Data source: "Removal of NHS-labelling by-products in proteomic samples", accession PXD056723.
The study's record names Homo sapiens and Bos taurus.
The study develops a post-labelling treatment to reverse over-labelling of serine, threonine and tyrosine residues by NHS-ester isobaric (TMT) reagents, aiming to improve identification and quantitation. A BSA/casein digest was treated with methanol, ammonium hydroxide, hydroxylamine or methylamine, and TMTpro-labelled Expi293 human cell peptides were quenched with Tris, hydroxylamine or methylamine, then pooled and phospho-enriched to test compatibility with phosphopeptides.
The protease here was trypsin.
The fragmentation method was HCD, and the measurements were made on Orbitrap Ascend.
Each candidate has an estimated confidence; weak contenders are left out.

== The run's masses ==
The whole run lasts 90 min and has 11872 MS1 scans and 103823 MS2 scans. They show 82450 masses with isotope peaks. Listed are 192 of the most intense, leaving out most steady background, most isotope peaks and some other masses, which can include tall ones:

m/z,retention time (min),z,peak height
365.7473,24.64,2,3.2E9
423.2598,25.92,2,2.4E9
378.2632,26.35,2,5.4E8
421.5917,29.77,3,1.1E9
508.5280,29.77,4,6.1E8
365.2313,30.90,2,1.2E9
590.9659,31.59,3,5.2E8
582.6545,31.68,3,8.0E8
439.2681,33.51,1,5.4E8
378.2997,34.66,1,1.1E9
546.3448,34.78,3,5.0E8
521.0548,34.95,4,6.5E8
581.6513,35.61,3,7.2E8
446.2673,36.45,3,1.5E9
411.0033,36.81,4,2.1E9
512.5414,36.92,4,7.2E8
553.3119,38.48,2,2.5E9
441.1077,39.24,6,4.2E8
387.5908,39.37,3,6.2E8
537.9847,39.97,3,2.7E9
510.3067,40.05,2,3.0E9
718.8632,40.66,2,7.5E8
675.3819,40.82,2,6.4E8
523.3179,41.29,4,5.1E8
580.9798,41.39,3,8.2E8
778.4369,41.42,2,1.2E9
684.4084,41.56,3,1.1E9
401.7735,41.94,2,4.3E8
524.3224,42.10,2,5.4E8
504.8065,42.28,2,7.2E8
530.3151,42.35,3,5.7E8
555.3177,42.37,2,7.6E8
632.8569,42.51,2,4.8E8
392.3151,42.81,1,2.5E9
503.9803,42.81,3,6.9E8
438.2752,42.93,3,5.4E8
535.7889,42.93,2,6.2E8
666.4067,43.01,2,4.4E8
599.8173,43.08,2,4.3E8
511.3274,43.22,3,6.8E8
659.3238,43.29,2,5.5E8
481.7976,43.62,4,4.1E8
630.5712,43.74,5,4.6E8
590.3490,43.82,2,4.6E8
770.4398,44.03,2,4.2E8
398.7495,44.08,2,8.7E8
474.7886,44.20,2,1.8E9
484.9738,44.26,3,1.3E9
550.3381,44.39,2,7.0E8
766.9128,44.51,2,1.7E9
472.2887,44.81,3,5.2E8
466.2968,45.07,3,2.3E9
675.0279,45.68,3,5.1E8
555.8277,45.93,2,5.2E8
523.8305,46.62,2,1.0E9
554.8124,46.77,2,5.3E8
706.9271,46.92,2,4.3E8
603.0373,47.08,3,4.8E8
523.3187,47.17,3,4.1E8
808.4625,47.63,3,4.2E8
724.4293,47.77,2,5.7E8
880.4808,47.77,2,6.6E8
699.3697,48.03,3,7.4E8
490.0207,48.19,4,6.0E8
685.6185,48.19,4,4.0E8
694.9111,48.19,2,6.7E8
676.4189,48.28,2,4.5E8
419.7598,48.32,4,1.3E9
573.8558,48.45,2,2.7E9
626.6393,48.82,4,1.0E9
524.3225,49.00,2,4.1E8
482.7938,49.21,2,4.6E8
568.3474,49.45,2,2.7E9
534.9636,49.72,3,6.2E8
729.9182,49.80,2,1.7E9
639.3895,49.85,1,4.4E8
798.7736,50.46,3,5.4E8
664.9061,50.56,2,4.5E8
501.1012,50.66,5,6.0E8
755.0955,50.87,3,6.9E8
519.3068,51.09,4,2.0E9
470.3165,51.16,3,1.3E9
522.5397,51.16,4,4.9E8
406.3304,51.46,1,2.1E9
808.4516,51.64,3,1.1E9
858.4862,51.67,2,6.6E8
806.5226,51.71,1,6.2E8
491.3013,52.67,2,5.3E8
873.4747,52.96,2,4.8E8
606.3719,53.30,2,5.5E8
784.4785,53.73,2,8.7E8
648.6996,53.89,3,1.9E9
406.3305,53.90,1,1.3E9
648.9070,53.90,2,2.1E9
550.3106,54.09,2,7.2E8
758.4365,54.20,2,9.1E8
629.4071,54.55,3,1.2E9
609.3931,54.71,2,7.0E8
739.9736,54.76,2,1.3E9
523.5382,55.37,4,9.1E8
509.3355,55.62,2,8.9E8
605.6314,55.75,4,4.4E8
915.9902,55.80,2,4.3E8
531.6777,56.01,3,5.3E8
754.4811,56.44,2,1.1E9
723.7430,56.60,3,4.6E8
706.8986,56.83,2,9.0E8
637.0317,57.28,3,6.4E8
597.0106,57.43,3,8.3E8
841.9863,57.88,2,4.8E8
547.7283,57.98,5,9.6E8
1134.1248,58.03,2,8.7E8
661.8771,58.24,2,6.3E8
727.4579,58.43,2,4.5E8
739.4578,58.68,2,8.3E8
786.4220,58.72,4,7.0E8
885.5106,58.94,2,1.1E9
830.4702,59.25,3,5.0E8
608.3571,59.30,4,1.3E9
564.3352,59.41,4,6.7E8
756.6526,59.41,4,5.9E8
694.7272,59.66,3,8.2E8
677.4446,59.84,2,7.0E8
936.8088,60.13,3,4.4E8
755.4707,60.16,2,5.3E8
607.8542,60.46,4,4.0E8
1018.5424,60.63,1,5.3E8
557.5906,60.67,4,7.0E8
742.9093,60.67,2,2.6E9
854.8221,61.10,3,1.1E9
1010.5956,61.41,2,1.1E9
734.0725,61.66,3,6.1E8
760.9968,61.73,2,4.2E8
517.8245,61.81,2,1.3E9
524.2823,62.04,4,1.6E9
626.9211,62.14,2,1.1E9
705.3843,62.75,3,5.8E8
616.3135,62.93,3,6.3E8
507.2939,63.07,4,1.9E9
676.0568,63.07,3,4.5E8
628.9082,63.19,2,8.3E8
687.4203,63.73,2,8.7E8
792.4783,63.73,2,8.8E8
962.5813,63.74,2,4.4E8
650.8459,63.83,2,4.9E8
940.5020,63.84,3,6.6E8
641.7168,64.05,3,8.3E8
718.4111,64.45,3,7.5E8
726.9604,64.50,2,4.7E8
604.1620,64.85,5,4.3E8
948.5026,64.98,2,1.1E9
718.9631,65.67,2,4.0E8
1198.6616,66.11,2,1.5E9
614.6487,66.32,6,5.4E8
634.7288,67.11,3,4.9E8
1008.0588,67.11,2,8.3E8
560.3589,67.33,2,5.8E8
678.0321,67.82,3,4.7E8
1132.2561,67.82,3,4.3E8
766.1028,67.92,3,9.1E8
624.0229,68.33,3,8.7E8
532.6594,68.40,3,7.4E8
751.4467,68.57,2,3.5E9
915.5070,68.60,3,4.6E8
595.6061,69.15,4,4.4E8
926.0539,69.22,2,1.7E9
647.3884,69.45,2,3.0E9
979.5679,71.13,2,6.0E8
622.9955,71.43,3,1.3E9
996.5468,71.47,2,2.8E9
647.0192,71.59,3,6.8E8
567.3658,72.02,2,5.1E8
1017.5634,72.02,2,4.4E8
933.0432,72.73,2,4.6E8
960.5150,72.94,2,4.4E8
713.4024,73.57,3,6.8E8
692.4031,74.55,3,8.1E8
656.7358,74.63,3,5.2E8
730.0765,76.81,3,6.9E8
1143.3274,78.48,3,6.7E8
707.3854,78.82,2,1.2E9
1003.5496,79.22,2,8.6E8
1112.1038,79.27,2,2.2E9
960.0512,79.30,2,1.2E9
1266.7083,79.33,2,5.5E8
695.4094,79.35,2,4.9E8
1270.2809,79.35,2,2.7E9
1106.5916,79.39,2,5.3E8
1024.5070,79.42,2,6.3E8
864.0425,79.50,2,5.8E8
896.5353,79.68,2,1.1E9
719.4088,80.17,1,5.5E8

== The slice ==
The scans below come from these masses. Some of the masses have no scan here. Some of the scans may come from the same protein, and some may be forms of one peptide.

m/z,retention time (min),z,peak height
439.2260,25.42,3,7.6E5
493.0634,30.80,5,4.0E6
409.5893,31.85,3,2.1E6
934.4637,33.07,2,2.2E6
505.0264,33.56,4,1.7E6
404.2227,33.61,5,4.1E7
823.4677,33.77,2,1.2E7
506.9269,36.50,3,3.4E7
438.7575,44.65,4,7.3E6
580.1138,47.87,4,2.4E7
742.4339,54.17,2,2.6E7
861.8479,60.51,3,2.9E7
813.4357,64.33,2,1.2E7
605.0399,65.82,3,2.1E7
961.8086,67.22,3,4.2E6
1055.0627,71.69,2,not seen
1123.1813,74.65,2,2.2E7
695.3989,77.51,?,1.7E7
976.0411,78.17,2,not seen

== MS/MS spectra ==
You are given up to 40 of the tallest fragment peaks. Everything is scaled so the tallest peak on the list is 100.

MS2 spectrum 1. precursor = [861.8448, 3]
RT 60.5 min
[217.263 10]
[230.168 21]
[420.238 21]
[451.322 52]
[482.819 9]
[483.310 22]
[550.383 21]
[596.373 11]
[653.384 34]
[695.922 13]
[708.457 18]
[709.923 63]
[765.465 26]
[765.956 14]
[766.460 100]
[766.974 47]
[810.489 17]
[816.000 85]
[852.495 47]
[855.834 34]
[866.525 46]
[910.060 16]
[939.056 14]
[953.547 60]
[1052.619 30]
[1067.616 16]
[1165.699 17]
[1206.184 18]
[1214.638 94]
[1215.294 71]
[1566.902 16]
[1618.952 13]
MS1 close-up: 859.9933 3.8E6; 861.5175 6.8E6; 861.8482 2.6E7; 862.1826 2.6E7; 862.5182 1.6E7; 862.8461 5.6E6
Interpreted peaks: y1 (451.32) | y2 (550.38) | y4 (708.46) | y5 (765.47) | y6 (852.50) | y7 (953.55) | y8 (1052.62) | y9 (1165.70) | y13 (1618.95) | b1 (420.24) | b3++ (483.31) | b5++ (596.37) | b6++ (653.38) | b7++ (709.92) | b8++ (766.46) | b9++ (816.00) | b10++ (866.53) | b11++ (910.06) | precursor-H2O+++ (855.83)
Proposed peptides:
* (+304.21)-DLK(+304.21)PENILVTSGGTVK(+304.21) | 0.99
Protein: Cyclin-dependent kinase 4 (CDK4, P11802)

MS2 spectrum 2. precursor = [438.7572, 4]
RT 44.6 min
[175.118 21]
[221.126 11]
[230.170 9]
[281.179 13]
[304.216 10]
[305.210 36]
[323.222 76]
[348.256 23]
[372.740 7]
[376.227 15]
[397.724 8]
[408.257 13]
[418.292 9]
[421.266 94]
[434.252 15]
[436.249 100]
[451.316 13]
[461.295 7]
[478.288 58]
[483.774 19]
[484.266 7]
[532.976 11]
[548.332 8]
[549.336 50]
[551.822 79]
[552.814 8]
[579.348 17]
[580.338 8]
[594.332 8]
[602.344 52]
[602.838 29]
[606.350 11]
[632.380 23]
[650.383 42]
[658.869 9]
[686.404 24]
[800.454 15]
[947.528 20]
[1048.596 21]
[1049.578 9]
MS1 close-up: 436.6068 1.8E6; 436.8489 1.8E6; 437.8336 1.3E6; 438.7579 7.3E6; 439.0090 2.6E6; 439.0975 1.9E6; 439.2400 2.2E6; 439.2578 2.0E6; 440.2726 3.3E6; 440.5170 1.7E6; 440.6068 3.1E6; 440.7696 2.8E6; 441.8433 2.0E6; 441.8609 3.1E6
Interpreted peaks: y1 (175.12) | y2++ (304.22) | y3++ (372.74) | y4++ (421.27) | y4+++ (281.18) | y5++ (478.29) | y6++ (551.82) | y7++ (602.34) | b1 (436.25) | b2 (549.34) | b3 (650.38) | a1 (408.26) | precursor-H2O++++ (434.25) | tag ion (305.21)
Proposed peptides:
* (+304.21)-MLTFNPHK(+304.21)R | 0.99
Protein: Cyclin-dependent kinase 4 (CDK4, P11802) (or a close relative)

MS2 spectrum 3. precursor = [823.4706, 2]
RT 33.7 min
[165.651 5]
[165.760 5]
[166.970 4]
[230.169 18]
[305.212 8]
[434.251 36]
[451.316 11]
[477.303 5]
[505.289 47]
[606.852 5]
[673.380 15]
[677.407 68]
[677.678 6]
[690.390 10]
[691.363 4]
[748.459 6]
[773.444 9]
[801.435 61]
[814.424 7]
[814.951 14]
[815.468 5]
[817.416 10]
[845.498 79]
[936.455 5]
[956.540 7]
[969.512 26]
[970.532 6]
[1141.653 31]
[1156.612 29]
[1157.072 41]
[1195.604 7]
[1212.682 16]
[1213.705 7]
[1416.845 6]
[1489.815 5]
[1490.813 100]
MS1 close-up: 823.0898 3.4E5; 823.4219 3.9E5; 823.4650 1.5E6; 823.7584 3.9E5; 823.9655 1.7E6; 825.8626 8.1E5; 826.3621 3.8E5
Interpreted peaks: y1 (451.32) | y3 (677.41) | y4 (748.46) | y5 (845.50) | y8 (1141.65) | y9 (1212.68) | y9++ (606.85) | b1 (434.25) | b2 (505.29) | b4 (673.38) | b5 (801.44) | b7 (969.51) | b9 (1195.60) | y6-NH3 (956.54) | a2 (477.30) | a5 (773.44) | precursor-NH3++ (814.95) | tag ion (305.21)
Proposed peptides:
* (+304.21)-EAPAQPAPEK(+304.21) | 0.99
Protein: Splicing factor 3A subunit 2 (SF3A2, Q15428)

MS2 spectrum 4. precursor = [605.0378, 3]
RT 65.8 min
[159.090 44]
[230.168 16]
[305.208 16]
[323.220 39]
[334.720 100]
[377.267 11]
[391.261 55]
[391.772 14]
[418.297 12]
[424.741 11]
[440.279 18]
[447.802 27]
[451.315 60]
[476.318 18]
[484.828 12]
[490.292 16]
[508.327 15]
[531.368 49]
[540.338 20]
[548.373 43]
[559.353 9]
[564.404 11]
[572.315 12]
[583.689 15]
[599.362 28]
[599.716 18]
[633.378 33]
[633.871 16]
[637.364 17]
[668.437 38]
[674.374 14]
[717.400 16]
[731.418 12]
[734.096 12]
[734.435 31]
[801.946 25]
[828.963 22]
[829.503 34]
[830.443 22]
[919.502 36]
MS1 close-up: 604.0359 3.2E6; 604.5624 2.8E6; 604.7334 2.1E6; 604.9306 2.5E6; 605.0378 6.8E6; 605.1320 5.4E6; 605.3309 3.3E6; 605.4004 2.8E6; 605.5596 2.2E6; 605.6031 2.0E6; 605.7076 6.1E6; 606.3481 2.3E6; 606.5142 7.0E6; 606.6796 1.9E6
Interpreted peaks: y1 (451.32) | y2 (548.37) | y4 (734.44) | y6 (919.50) | b1 (418.30) | b2 (531.37) | b3 (668.44) | b3++ (334.72) | b4++ (391.26) | b5++ (447.80) | b6++ (476.32) | b7++ (540.34) | b9++ (633.38) | y4-NH3 (717.40) | precursor-NH3+++ (599.36)
Proposed peptides:
* (+304.21)-ILHLLGQEGPK(+304.21) | 0.99
Protein: Coatomer subunit gamma-1 (COPG1, Q9Y678)

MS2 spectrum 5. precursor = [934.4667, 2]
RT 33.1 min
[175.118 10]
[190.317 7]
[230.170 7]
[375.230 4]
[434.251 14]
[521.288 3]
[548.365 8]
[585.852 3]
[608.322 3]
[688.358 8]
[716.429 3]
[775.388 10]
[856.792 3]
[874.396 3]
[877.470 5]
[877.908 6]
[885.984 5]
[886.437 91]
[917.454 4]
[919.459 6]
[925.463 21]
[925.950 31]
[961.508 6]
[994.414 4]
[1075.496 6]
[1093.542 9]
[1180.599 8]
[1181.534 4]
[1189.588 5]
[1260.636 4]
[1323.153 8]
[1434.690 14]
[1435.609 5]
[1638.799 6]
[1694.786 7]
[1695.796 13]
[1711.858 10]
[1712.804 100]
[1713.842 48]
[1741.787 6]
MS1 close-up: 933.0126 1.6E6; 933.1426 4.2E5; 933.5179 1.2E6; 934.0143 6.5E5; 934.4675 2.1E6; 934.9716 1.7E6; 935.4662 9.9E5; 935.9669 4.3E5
Interpreted peaks: y1 (175.12) | y3 (375.23) | y6 (688.36) | y7 (775.39) | y9 (961.51) | y11 (1189.59) | y12 (1260.64) | y14 (1434.69) | b1 (434.25) | b2 (521.29) | b3 (608.32) | b8 (1093.54) | b9 (1180.60) | precursor-H2O++ (925.46) | precursor-NH3++ (925.95)
Proposed peptides:
* (+304.21)-ESSANNSVSPSESLR | 0.99
Protein: Transducin-like enhancer protein 3 (TLE3, Q04726)

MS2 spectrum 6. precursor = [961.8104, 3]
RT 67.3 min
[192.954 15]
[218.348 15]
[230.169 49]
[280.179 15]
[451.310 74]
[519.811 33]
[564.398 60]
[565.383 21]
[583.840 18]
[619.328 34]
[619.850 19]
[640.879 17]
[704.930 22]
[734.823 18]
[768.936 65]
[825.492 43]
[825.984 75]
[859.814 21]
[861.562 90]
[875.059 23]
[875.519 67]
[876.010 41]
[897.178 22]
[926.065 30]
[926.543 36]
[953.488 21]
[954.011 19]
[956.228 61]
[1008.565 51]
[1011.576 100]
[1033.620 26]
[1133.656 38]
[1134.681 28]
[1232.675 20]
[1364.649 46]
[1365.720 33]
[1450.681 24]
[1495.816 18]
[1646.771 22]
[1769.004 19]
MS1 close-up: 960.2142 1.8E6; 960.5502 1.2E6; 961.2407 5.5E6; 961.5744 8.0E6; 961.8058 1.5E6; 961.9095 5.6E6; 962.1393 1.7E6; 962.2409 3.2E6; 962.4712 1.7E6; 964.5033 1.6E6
Interpreted peaks: nothing assigned
Proposed peptides: none found

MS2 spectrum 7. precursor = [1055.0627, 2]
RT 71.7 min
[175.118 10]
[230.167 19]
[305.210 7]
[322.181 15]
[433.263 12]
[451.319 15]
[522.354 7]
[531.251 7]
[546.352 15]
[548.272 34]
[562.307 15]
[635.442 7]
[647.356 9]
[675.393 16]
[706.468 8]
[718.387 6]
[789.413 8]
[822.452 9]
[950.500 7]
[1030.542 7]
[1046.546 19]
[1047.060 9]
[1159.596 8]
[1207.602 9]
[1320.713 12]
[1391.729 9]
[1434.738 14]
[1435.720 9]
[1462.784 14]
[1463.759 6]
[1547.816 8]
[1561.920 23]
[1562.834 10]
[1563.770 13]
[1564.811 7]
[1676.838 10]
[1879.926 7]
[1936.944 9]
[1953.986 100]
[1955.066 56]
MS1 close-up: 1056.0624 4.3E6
Interpreted peaks: y1 (175.12) | y2 (322.18) | y4 (548.27) | y5 (647.36) | y6 (718.39) | y7 (789.41) | y9 (1030.54) | y10 (1159.60) | y12 (1434.74) | y13 (1547.82) | y14 (1676.84) | b1 (433.26) | b2 (562.31) | b3 (675.39) | b4 (822.45) | b5 (950.50) | b7 (1207.60) | b8 (1320.71) | b9 (1391.73) | b10 (1462.78) | y4-NH3 (531.25) | precursor-NH3++ (1046.55) | tag ion (305.21)
Proposed peptides:
* (+304.21)-QEIFQEQLAAVPEFR | 0.99
Protein: Coatomer subunit gamma-1 (COPG1, Q9Y678)

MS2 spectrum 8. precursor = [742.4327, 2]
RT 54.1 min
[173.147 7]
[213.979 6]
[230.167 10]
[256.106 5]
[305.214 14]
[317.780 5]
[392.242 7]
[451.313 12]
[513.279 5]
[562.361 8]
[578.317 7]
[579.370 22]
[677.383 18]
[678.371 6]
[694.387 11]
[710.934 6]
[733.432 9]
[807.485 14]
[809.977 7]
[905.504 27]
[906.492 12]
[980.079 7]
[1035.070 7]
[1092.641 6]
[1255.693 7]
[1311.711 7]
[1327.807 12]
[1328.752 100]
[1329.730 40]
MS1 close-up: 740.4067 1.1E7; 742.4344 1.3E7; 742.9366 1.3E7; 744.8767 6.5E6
Interpreted peaks: y1 (451.31) | y2 (579.37) | y3 (694.39) | y4 (807.49) | b1 (392.24) | b2 (578.32) | b3 (677.38) | b5 (905.50) | precursor-H2O++ (733.43)
Proposed peptides:
* (+304.21)-SWVIDQK(+304.21) | 0.99
Protein: Obg-like ATPase 1 (OLA1, Q9NTK5)

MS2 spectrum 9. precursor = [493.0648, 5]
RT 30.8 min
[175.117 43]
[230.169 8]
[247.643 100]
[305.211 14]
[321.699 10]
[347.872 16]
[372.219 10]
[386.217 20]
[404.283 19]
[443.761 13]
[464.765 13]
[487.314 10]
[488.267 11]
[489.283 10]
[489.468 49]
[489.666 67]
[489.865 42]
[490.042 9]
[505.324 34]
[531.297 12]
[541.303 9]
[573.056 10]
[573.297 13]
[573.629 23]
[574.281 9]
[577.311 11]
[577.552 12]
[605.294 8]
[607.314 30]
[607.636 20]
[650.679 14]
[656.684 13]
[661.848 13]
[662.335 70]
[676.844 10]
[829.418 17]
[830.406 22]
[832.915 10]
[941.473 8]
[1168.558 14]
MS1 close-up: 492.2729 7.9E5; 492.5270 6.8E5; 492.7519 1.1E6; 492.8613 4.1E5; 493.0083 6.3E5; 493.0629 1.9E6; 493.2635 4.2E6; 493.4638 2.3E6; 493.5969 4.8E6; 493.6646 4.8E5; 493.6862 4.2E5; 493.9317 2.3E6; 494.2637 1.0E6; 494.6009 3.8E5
Interpreted peaks: y1 (175.12) | y3++ (247.64) | y5+++ (347.87) | y6+++ (386.22) | y11+++ (573.63) | y12+++ (607.31) | b1 (404.28) | b2 (505.32) | b3++ (321.70) | b4++ (372.22) | b6++ (464.77) | b12+++ (656.68) | b2-H2O (487.31) | precursor-H2O^5 (489.47) | precursor-NH3^5 (489.67) | tag ion (305.21) | precursor-NH3^5 13C (489.87)
Proposed peptides:
* (+304.21)-VTHTGQVYDDK(+304.21)DYRR | 0.99
Protein: NADH dehydrogenase [ubiquinone] iron-sulfur protein 6, mitochondrial (NDUFS6, O75380)

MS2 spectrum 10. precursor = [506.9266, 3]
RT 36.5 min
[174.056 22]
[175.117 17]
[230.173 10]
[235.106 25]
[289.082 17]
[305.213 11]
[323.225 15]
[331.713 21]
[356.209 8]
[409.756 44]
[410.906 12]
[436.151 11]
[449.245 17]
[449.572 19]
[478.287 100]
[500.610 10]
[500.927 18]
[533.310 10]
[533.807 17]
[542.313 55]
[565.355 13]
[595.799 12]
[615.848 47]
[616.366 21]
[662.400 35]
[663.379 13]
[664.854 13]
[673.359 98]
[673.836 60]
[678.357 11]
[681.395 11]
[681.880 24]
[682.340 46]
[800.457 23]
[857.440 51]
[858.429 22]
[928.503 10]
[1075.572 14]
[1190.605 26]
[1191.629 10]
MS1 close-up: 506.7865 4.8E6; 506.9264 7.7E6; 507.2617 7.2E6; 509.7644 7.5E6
Interpreted peaks: y3 (565.36) | y4 (662.40) | y4++ (331.71) | y5++ (409.76) | y6++ (478.29) | y7++ (542.31) | y8++ (615.85) | y9++ (673.36) | y9+++ (449.25) | b1 (174.06) | b2 (289.08) | b3 (436.15) | y7-NH3++ (533.81) | y9-NH3++ (664.85) | precursor-H2O+++ (500.93) | tag ion (305.21)
Proposed peptides:
* (+42.01)-MDFQHRPGGK(+304.21) | 0.99
Protein: Splicing factor 3A subunit 2 (SF3A2, Q15428)

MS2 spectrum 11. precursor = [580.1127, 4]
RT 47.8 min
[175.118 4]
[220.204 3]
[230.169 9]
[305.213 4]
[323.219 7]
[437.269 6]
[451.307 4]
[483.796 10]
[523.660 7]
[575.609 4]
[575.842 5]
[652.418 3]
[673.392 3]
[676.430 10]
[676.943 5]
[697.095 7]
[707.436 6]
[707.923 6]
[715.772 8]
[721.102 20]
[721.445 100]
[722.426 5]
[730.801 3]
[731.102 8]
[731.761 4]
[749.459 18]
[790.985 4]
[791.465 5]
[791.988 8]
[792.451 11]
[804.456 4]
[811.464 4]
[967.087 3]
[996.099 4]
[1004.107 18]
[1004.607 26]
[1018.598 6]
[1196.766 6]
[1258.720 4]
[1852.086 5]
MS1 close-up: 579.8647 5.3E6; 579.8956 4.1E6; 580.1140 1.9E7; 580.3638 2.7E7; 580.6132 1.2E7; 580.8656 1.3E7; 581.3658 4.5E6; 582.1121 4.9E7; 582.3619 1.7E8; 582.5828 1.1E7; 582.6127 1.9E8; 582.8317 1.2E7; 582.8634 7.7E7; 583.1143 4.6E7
Interpreted peaks: y1 (175.12) | y6 (652.42) | y7 (749.46) | y10++ (676.43) | y13++ (790.99) | b4++ (483.80) | b7+++ (523.66) | precursor-H2O++++ (575.61) | tag ion (305.21)
Proposed peptides:
* (+304.21)-K(+304.21)GGDGIK(+304.21)PPPIIGR | 0.90
Protein: Obg-like ATPase 1 (OLA1, Q9NTK5)

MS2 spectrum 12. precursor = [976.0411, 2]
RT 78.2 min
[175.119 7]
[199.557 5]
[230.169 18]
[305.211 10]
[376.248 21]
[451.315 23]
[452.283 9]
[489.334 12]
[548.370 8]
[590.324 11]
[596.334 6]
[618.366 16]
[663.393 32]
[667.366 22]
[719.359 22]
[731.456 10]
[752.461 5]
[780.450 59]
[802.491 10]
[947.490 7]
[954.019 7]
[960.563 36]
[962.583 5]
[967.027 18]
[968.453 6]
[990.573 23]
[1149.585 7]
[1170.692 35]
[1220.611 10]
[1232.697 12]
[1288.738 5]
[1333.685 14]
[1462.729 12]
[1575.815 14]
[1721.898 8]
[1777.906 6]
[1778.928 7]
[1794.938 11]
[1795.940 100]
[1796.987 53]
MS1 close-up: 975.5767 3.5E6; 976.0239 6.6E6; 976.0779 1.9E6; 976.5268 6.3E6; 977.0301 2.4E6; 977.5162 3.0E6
Interpreted peaks: y1 (175.12) | y5 (590.32) | y6 (719.36) | y8 (947.49) | y10 (1149.59) | y11 (1220.61) | y12 (1333.69) | y13 (1462.73) | y14 (1575.82) | b1 (376.25) | b2 (489.33) | b3 (618.37) | b4 (731.46) | b5 (802.49) | b9 (1232.70) | precursor-H2O++ (967.03) | tag ion (305.21)
Proposed peptides:
* (+304.21)-AIELATTLDESLTNR | 0.90
Protein: N-alpha-acetyltransferase 15, NatA auxiliary subunit (NAA15, Q9BXJ9)

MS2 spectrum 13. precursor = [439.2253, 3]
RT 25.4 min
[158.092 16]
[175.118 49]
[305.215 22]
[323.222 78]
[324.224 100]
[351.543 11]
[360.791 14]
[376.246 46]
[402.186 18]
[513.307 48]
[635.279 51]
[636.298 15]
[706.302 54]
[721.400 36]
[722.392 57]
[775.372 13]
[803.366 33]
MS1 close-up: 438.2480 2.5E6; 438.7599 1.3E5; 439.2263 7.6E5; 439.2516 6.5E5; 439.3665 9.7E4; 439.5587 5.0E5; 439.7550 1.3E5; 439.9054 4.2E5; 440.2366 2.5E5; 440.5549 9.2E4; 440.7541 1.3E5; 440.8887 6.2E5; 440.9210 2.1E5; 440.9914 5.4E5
Interpreted peaks: y1 (175.12) | y5 (635.28) | y7 (803.37) | y7++ (402.19) | b1 (376.25) | b2 (513.31) | y1-NH3 (158.09) | tag ion (305.22)
Proposed peptides:
* (+304.21)-AHPAMEAER | 0.99
Protein: UBA-like domain-containing protein 1 (UBALD1, Q8TB05)

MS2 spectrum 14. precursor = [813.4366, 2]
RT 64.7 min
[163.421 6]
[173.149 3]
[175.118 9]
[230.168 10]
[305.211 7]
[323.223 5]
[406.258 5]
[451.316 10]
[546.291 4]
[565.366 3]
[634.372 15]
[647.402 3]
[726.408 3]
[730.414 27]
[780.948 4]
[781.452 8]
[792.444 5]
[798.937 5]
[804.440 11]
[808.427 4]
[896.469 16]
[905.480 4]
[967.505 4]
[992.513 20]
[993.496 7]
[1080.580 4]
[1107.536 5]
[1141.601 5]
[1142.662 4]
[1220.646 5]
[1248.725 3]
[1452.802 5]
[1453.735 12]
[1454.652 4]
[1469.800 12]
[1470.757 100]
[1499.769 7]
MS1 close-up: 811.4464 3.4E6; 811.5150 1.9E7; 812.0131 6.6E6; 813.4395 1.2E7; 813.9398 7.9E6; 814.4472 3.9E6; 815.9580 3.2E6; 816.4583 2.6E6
Interpreted peaks: y1 (175.12) | y5 (546.29) | y7 (730.41) | y9 (992.51) | y10 (1107.54) | y11 (1220.65) | b1 (406.26) | b3 (634.37) | b4 (781.45) | b5 (896.47) | b6 (967.51) | b7 (1080.58) | precursor-H2O++ (804.44) | tag ion (305.21)
Proposed peptides:
* (+304.21)-TLDFDALSVGQR | 0.99
Protein: Isoform LCRMP-4 of Dihydropyrimidinase-related protein 3 (DPYSL3, Q14195-2) (or a close relative)

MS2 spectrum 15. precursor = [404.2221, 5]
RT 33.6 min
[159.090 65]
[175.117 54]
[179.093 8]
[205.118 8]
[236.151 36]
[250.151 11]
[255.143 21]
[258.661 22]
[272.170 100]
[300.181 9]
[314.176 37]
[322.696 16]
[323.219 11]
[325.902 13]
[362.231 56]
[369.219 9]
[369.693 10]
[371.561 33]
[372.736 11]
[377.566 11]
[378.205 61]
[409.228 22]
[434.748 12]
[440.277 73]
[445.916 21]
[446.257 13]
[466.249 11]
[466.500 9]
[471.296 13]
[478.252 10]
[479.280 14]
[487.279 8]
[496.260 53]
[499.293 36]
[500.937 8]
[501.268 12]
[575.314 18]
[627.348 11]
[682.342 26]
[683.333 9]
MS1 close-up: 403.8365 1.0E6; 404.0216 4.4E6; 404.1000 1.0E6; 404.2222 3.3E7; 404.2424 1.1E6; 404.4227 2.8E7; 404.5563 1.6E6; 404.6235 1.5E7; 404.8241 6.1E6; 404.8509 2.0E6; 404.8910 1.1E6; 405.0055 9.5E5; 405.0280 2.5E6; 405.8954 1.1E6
Interpreted peaks: y1 (175.12) | y2 (272.17) | b2 (499.29) | b2++ (250.15) | b3 (627.35) | b3++ (314.18) | b4++ (378.21) | y2-NH3 (255.14) | b4-NH3++ (369.69) | a2 (471.30)
Proposed peptides:
* (+304.21)-HGQQC(+57.02)LK(+304.21)MPGPR | 0.90
Protein: Anoctamin-2 (ANO2, Q9NQ90)

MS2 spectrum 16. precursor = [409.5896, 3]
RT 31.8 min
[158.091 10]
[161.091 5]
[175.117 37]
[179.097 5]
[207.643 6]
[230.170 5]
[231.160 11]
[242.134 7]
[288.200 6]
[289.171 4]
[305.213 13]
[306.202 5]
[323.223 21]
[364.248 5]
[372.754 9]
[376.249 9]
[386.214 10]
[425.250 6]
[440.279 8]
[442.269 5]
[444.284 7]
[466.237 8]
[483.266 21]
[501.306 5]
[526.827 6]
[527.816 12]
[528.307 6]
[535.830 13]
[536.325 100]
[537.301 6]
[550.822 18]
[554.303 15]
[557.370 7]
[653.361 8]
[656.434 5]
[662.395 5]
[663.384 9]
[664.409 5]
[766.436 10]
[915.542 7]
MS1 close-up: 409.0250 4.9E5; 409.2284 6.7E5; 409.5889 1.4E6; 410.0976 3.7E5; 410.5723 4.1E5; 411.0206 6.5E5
Interpreted peaks: y1 (175.12) | y4 (386.21) | y5 (483.27) | y5++ (242.13) | y6 (554.30) | y7 (653.36) | b1++ (231.16) | b4++ (372.75) | b8++ (526.83) | y1-NH3 (158.09) | y5-NH3 (466.24) | b2-NH3 (557.37) | b3-NH3 (656.43) | b4-NH3++ (364.25) | tag ion (305.21)
Proposed peptides:
* (+304.21)-RIVAPPGGR | 0.99
Protein: Isoform LCRMP-4 of Dihydropyrimidinase-related protein 3 (DPYSL3, Q14195-2) (or a close relative)

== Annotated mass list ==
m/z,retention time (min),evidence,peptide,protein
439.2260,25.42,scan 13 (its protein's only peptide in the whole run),(+304.21)-AHPAMEAER,UBALD1 (rests on one peptide)
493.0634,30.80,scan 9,(+304.21)-VTHTGQVYDDK(+304.21)DYRR,NDUFS6
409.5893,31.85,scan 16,(+304.21)-RIVAPPGGR,DPYSL3 (or a close relative)
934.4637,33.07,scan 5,(+304.21)-ESSANNSVSPSESLR,TLE3
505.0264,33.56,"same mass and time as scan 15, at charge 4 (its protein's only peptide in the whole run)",(+304.21)-HGQQC(+57.02)LK(+304.21)MPGPR,ANO2 (rests on one peptide)
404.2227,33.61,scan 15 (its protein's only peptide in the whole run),(+304.21)-HGQQC(+57.02)LK(+304.21)MPGPR,ANO2 (rests on one peptide)
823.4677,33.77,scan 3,(+304.21)-EAPAQPAPEK(+304.21),SF3A2
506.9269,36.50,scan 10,(+42.01)-MDFQHRPGGK(+304.21),SF3A2
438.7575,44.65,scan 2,(+304.21)-MLTFNPHK(+304.21)R,CDK4 (or a close relative)
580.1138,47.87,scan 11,(+304.21)-K(+304.21)GGDGIK(+304.21)PPPIIGR,OLA1
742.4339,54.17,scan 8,(+304.21)-SWVIDQK(+304.21),OLA1
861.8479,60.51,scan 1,(+304.21)-DLK(+304.21)PENILVTSGGTVK(+304.21),CDK4
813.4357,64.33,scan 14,(+304.21)-TLDFDALSVGQR,DPYSL3 (or a close relative)
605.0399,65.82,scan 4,(+304.21)-ILHLLGQEGPK(+304.21),COPG1
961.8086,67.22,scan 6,unknown,-
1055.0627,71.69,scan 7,(+304.21)-QEIFQEQLAAVPEFR,COPG1
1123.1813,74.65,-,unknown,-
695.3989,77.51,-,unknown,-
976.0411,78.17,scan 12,(+304.21)-AIELATTLDESLTNR,NAA15

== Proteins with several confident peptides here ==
- Scans 1 and 2: 2 peptides of Cyclin-dependent kinase 4 (CDK4, P11802). These scans cover residues 140-155 and 275-283 of its 303 residues. 1 of the peptides could also come from a close relative.
- Scans 3 and 10: 2 peptides of Splicing factor 3A subunit 2 (SF3A2, Q15428). These scans cover residues 1-10 and 92-101 of its 464 residues.
- Scans 4 and 7: 2 peptides of Coatomer subunit gamma-1 (COPG1, Q9Y678). These scans cover residues 455-465 and 610-624 of its 874 residues.
- Scans 8 and 11: 2 peptides of Obg-like ATPase 1 (OLA1, Q9NTK5). These scans cover residues 5-18 and 191-197 of its 396 residues.
- Scans 14 and 16: 2 peptides of Isoform LCRMP-4 of Dihydropyrimidinase-related protein 3 (DPYSL3, Q14195-2). These scans cover residues 49-60 and 669-677 of its 684 residues. Each could also come from a close relative.